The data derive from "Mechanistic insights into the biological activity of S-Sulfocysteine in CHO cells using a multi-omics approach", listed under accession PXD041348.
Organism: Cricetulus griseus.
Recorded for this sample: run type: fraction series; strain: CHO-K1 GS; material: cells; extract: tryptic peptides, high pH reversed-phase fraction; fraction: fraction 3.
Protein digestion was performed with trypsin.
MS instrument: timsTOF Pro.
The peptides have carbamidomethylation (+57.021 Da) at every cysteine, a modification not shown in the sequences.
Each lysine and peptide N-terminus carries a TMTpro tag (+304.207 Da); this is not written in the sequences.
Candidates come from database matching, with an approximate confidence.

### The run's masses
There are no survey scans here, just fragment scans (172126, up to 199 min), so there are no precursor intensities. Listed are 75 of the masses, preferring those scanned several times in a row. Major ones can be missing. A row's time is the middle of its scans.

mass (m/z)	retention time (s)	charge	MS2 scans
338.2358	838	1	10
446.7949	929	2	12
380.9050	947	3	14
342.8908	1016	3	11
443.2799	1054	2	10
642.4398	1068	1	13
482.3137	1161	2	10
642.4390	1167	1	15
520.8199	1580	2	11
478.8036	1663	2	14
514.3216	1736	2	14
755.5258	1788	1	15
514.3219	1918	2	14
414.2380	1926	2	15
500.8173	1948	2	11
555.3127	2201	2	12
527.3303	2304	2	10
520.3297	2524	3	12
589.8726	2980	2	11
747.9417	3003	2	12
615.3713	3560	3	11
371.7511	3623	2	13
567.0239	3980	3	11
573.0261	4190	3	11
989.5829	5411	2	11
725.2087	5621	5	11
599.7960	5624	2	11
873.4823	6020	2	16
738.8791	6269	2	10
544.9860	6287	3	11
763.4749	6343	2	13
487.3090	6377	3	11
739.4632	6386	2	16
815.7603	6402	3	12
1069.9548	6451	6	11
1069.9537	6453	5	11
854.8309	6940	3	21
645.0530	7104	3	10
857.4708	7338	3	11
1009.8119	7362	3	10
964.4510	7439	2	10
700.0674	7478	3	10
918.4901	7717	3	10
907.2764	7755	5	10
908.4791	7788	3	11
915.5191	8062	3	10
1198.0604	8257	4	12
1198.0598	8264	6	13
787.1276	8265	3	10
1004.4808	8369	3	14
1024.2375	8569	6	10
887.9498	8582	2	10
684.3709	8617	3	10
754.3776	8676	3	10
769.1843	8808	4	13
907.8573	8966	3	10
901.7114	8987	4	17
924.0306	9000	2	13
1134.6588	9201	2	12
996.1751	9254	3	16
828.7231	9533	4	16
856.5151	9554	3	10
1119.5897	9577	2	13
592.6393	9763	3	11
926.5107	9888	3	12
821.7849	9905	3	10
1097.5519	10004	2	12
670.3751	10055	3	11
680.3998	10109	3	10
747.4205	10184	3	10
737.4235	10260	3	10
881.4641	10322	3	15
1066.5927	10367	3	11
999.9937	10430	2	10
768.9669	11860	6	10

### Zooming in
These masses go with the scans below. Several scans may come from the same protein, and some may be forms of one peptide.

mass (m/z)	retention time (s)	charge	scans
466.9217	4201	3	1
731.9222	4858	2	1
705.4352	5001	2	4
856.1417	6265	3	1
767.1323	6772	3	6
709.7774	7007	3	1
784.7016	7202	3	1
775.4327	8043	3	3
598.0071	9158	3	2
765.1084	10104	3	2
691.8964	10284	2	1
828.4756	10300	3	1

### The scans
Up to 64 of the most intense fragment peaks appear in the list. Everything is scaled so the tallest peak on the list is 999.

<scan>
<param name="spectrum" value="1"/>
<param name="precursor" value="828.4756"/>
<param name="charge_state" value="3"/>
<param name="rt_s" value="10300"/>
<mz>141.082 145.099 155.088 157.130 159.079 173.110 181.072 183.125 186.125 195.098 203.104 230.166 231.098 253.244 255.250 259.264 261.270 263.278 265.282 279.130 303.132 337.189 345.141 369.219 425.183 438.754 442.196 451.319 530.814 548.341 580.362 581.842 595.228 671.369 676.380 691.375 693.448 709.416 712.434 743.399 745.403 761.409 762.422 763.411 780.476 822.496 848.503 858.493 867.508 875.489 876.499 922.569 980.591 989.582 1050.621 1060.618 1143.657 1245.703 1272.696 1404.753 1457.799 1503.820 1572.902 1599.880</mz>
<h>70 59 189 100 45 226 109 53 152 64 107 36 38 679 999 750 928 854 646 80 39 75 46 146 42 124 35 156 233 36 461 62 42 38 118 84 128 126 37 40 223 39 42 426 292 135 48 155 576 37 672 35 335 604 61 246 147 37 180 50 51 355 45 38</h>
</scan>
Putative IDs:
  LEESLLATENVISSLEK 99%
Fragment matches: 345.141 int(TEN); 451.319 y1; 580.362 y2; 676.380 b3; 693.448 y3; 745.403 b4-18; 763.411 b4; 780.476 y4; 848.503 a5; 858.493 b5-18; 867.508 y5; 876.499 b5; 980.591 y6; 989.582 b6; 1060.618 b7; 1143.657 b8-18; 1272.696 b9-18; 1404.753 b10; 1503.820 b11; 1599.880 b12-17

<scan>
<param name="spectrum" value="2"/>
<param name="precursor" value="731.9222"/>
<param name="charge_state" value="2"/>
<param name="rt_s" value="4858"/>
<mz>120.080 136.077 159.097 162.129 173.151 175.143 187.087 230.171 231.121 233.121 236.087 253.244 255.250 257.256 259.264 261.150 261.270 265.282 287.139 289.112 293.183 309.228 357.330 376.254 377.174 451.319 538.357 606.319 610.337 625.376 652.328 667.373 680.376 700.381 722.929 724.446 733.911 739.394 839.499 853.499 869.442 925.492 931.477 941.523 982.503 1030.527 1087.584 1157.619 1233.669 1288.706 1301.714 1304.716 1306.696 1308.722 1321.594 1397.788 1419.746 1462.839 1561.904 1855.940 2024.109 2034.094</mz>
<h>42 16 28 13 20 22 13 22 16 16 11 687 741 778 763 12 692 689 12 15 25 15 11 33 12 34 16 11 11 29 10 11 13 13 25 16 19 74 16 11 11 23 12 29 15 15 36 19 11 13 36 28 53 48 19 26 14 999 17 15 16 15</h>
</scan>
Putative IDs:
  AFSEVSSK 85%
Fragment matches: 120.080 imm(F); 376.254 b1; 451.319 y1; 538.357 y2; 625.376 y3; 722.929 parent-18^2; 724.446 y4; 739.394 b4; 853.499 y5; 925.492 b6; 1087.584 y7; 1462.839 parent

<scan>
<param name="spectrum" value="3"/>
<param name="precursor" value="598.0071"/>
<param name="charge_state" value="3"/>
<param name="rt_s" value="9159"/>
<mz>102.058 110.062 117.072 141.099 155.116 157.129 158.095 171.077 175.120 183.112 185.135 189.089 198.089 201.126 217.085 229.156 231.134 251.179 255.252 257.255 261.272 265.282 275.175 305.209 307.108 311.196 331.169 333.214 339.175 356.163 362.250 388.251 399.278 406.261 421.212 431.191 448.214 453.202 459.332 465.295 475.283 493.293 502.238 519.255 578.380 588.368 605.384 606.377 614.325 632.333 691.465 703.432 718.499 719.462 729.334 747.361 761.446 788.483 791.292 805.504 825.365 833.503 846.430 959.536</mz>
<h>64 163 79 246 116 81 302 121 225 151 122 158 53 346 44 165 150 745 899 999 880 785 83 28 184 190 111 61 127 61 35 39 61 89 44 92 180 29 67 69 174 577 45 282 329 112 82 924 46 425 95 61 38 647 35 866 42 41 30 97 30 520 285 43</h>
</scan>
Putative IDs:
  TSLLNLVDLAGSER 99%
Fragment matches: 175.120 y1; 406.261 b1; 431.191 y4-17; 448.214 y4; 465.295 a2; 475.283 b2-18; 493.293 b2; 519.255 y5; 578.380 a3; 588.368 b3-18; 606.377 b3; 614.325 y6-18; 632.333 y6; 691.465 a4; 719.462 b4; 747.361 y7; 805.504 a5; 833.503 b5; 846.430 y8

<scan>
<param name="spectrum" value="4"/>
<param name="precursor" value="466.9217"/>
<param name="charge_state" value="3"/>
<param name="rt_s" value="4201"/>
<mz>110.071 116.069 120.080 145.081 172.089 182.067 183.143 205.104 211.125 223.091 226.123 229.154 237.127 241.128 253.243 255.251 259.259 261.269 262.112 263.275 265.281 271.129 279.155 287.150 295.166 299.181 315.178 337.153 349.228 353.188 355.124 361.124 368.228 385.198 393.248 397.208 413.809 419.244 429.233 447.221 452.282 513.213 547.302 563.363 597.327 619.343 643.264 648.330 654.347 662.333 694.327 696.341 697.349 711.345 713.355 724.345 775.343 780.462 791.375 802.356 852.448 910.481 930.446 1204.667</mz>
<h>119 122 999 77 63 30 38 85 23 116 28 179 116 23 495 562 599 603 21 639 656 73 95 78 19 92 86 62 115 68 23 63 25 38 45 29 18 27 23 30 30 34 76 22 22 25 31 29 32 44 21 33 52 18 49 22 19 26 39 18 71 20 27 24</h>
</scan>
Putative IDs:
  FREDQIMR 98%
Fragment matches: 120.080 imm(F); 419.244 y3; 452.282 b1; 547.302 y4; 662.333 y5; 791.375 y6; 852.448 b4; 930.446 y7-17

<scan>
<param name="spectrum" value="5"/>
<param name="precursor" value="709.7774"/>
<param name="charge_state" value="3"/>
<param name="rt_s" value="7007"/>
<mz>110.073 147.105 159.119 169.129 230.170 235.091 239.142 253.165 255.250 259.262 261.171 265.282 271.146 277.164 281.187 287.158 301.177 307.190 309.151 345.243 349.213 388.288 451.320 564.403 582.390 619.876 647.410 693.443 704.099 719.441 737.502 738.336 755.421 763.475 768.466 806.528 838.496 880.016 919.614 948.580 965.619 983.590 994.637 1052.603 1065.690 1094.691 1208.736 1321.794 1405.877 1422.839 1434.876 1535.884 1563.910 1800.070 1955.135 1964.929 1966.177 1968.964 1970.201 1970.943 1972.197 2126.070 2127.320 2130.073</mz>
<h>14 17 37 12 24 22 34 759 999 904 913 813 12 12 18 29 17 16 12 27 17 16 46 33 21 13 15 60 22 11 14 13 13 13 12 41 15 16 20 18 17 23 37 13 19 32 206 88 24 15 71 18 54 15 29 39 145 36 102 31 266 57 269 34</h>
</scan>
Putative IDs:
  KQEVDILELK 90%
Fragment matches: 451.320 y1; 564.403 y2; 693.443 y3; 704.099 parent-17^3; 806.528 y4; 919.614 y5; 1321.794 b6; 1434.876 b7; 1563.910 b8; 2127.320 parent

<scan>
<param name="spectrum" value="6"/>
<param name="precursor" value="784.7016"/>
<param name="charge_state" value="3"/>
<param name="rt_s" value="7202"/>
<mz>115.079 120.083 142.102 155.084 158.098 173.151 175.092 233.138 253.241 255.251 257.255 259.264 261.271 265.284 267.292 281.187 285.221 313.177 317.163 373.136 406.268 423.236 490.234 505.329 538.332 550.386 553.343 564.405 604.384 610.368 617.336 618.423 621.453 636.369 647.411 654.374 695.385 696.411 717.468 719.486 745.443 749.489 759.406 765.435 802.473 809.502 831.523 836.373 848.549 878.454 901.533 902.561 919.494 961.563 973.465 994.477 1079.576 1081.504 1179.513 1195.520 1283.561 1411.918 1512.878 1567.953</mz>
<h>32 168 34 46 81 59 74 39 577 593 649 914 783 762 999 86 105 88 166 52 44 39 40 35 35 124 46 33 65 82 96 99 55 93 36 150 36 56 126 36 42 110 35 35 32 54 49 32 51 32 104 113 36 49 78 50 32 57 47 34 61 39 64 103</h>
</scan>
Putative IDs:
  TFTMMGPSDSDNFSQNLR 90%
Fragment matches: 120.083 imm(F); 406.268 b1; 617.336 y5; 636.369 b3-18; 654.374 b3; 878.454 y7; 973.465 b6; 1195.520 y10

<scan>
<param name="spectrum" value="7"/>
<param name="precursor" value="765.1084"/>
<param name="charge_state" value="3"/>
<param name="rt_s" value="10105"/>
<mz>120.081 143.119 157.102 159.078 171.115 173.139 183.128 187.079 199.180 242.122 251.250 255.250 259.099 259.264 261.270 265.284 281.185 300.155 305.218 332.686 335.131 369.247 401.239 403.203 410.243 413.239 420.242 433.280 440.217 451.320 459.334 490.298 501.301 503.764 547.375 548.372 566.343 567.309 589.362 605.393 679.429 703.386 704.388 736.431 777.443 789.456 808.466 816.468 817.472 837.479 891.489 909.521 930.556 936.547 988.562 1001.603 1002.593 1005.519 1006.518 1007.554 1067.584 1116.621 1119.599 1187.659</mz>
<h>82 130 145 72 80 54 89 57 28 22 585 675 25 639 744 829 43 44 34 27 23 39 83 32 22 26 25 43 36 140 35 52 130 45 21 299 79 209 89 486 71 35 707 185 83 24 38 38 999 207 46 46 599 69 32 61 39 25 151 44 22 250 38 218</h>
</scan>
Putative IDs:
  VSIGIFGPVGNGGQTGPK 30%
Fragment matches: 120.081 imm(F); 451.320 y1; 548.372 y2; 605.393 y3; 817.472 y5-17; 1119.599 y9

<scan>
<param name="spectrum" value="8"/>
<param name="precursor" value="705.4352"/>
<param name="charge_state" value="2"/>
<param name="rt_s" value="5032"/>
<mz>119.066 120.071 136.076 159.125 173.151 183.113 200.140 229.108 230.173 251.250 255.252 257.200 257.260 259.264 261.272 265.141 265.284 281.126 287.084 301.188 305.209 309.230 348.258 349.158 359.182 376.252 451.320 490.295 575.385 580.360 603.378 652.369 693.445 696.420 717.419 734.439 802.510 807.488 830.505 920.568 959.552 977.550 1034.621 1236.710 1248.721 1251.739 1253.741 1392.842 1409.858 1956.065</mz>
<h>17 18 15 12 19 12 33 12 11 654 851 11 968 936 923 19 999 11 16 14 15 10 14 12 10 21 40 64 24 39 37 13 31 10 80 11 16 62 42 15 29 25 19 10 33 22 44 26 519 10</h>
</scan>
Putative IDs:
  ANLNLEK 60%
  ANINIEK 30%
These differ only by I and L, which have the same mass.
Fragment matches for the leading candidate: 348.258 a1; 376.252 b1; 451.320 y1; 490.295 b2; 575.385 a3; 580.360 y2; 603.378 b3; 693.445 y3; 696.420 parent-18^2; 717.419 b4; 802.510 a5; 807.488 y4; 830.505 b5; 920.568 y5; 959.552 b6; 1034.621 y6; 1409.858 parent

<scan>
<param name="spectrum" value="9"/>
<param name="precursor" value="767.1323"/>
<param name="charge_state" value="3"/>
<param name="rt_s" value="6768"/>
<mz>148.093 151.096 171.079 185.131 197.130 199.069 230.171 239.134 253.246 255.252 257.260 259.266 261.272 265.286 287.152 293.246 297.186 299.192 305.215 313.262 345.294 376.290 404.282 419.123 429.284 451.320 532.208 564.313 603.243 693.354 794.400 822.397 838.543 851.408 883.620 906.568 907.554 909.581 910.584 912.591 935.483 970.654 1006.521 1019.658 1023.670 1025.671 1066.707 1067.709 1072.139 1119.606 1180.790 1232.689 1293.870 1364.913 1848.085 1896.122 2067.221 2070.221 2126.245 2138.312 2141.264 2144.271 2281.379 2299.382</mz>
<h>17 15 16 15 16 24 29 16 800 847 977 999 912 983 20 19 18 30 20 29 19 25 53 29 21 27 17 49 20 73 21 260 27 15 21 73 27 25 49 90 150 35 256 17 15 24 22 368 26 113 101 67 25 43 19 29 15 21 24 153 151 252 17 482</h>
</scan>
Putative IDs:
  VCEEIAIIPSKK 99%
Fragment matches: 305.215 whole tag; 376.290 a1; 404.282 b1; 451.320 y1; 564.313 b2; 693.354 b3; 794.400 a4; 822.397 b4; 883.620 y2; 935.483 b5; 970.654 y3; 1006.521 b6; 1067.709 y4; 1119.606 b7; 1180.790 y5; 1232.689 b8; 1293.870 y6; 1364.913 y7; 1896.122 y11; 2299.382 parent

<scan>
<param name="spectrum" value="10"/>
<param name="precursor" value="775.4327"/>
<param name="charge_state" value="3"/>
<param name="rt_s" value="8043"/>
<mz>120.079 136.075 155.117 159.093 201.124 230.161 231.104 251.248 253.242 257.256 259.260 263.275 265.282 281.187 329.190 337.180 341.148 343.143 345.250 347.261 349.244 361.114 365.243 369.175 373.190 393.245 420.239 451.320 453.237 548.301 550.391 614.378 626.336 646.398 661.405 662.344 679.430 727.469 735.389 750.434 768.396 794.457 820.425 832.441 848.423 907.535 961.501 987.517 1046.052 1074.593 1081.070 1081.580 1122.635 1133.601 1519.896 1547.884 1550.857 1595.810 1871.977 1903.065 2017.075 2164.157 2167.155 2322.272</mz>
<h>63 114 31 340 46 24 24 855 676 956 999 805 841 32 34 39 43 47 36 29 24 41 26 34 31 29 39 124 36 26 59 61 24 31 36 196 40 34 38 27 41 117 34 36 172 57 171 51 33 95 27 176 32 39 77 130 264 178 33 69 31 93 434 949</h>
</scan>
Putative IDs:
  DQNWLLQSQLDEVK 90%
Fragment matches: 159.093 imm(W); 420.239 b1; 451.320 y1; 548.301 b2; 550.391 y2; 662.344 b3; 679.430 y3; 794.457 y4; 820.425 a4; 848.423 b4; 907.535 y5; 961.501 b5; 1074.593 b6; 1122.635 y7

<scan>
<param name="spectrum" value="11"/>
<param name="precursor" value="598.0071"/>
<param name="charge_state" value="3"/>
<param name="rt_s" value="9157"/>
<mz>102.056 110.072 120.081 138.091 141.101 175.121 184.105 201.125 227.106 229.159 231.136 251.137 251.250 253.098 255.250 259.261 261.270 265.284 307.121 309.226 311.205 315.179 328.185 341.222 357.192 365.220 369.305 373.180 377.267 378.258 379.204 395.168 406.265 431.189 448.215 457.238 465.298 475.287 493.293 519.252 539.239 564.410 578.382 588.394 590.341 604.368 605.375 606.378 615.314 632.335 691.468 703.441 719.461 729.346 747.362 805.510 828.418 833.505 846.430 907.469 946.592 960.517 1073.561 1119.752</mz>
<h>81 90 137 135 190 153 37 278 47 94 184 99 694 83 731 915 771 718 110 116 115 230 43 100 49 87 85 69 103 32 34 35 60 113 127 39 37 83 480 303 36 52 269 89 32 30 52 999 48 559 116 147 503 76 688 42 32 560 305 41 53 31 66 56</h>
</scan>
The same precursor as scan 3 and at about the same time. The peaks in common include scan 3's b4, b5, y1, y4, y5, y6, y7 and y8.
Putative IDs:
  TSLLNLVDLAGSER 99%
Fragment matches: 102.056 imm(E); 175.121 y1; 201.125 int(SL); 328.185 int(LVD); 373.180 y3-18; 406.265 b1; 431.189 y4-17; 448.215 y4; 465.298 a2; 475.287 b2-18; 493.293 b2; 519.252 y5; 578.382 a3; 606.378 b3; 615.314 y6-17; 632.335 y6; 691.468 a4; 719.461 b4; 729.346 y7-18; 747.362 y7; 805.510 a5; 828.418 y8-18; 833.505 b5; 846.430 y8; 946.592 b6; 1073.561 y10

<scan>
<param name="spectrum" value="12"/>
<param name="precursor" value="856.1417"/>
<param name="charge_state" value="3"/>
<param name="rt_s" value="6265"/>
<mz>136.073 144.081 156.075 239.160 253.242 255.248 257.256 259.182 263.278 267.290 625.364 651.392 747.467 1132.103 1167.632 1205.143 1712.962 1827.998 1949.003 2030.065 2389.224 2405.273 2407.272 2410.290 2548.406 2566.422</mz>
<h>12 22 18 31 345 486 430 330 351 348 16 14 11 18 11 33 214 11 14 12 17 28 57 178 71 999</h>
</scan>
Putative IDs:
  LSLQFEEDKENSSK 60%
Fragment matches: 1827.998 b10; 1949.003 y11; 2566.422 parent

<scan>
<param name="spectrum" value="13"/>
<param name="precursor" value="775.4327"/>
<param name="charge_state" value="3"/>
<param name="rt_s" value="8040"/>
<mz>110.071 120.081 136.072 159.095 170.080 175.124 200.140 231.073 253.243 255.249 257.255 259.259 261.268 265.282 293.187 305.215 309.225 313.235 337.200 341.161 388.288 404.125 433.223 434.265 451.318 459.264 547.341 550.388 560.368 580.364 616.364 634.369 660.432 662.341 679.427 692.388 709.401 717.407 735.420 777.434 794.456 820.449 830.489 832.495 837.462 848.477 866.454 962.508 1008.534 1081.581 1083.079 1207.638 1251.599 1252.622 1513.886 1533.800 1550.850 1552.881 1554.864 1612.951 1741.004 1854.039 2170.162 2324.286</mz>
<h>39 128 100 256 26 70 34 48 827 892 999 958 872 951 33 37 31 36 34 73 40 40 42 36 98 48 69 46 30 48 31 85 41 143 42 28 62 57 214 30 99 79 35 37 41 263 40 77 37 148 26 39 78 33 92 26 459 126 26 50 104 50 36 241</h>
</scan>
The same precursor as scan 10 and at about the same time. The peaks in common include scan 10's b3, y1, y2, y3 and y4.
Putative IDs:
  DQNWLLQSQLDEVK 90%
Fragment matches: 305.215 whole tag; 451.318 y1; 550.388 y2; 662.341 b3; 679.427 y3; 777.434 y4-17; 794.456 y4

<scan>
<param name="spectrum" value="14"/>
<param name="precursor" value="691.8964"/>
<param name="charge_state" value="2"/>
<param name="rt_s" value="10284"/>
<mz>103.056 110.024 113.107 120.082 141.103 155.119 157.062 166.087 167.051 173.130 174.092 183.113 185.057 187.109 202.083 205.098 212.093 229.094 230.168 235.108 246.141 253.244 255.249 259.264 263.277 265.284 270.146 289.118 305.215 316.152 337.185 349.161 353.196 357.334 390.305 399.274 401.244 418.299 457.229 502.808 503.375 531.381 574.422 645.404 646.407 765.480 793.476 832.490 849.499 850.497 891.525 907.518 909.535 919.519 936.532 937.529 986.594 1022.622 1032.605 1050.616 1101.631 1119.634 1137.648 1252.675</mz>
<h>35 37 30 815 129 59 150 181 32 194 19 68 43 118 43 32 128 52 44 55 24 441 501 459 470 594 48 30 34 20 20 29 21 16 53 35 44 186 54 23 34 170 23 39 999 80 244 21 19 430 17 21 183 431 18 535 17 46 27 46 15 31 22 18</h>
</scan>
Putative IDs:
  LLDFGSLSNL 99%
Fragment matches: 120.082 imm(F); 202.083 int(SN); 205.098 int(FG); 246.141 y2; 305.215 whole tag; 316.152 y3-17; 390.305 a1; 418.299 b1; 531.381 b2; 646.407 b3; 765.480 a4; 793.476 b4; 832.490 b5-18; 850.497 b5; 909.535 a6; 919.519 b6-18; 937.529 b6; 1022.622 a7; 1032.605 b7-18; 1050.616 b7; 1119.634 b8-18; 1137.648 b8

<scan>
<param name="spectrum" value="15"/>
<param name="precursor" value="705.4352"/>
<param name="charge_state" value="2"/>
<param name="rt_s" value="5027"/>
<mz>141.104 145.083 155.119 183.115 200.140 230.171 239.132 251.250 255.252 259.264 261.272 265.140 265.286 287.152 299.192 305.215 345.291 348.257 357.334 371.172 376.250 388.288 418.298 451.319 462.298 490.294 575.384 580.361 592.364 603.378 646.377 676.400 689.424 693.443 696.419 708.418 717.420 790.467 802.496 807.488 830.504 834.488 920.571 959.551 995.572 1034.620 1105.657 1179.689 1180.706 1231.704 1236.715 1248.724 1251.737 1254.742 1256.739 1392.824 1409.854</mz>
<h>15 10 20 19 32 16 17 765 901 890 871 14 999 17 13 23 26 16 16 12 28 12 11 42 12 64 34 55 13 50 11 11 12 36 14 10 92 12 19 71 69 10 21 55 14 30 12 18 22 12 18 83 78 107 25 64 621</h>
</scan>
Putative IDs:
  ANLNLEK 60%
  ANINIEK 30%
These differ only by I and L, which have the same mass.
Fragment matches for the leading candidate: 305.215 whole tag; 348.257 a1; 376.250 b1; 451.319 y1; 462.298 a2; 490.294 b2; 575.384 a3; 580.361 y2; 603.378 b3; 689.424 a4; 693.443 y3; 717.420 b4; 790.467 y4-17; 807.488 y4; 830.504 b5; 920.571 y5; 959.551 b6; 1034.620 y6; 1409.854 parent

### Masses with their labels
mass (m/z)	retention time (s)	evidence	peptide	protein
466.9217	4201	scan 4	FREDQIMR	Kinesin-like protein KIF15 (A0A061I2E3)
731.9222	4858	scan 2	AFSEVSSK	Kinesin-like protein KIF15 (A0A061I2E3)
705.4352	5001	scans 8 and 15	ANLNLEK (I or L uncertain)	Kinesin-like protein KIF15 (A0A061I2E3)
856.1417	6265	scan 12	LSLQFEEDKENSSK (uncertain)	Kinesin-like protein KIF15 (A0A061I2E3), if the peptide is right
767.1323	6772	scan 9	VCEEIAIIPSKK	RPS17
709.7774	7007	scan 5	KQEVDILELK	Kinesin-like protein KIF15 (A0A061I2E3)
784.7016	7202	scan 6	TFTMMGPSDSDNFSQNLR	Kinesin-like protein KIF15 (A0A061I2E3)
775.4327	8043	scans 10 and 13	DQNWLLQSQLDEVK	Kinesin-like protein KIF15 (A0A061I2E3)
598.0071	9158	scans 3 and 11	TSLLNLVDLAGSER	Kinesin-like protein KIF15 (A0A061I2E3)
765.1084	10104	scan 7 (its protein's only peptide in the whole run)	VSIGIFGPVGNGGQTGPK (only a guess)	SOSS complex subunit B2 (A0A8C2M766), if the peptide is right (rests on one peptide)
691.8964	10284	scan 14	LLDFGSLSNL	RPS17
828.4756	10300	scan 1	LEESLLATENVISSLEK	Kinesin-like protein KIF15 (A0A061I2E3)

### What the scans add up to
- Scans 1, 2, 3, 4, 5, 6, 8, 10, 11, 13 and 15: 8 peptides of Kinesin-like protein KIF15 (H671_4g13212, A0A061I2E3). These scans cover residues 170-187, 312-325, 516-523, 604-611, 680-686, 947-963, 1023-1032 and 1201-1214 of its 1676 residues. Scan 12 may belong here too.
- Scans 9 and 14: 2 peptides of Small ribosomal subunit protein eS17 (RPS17, P63274). These scans cover residues 34-45 and 108-117 of its 135 residues.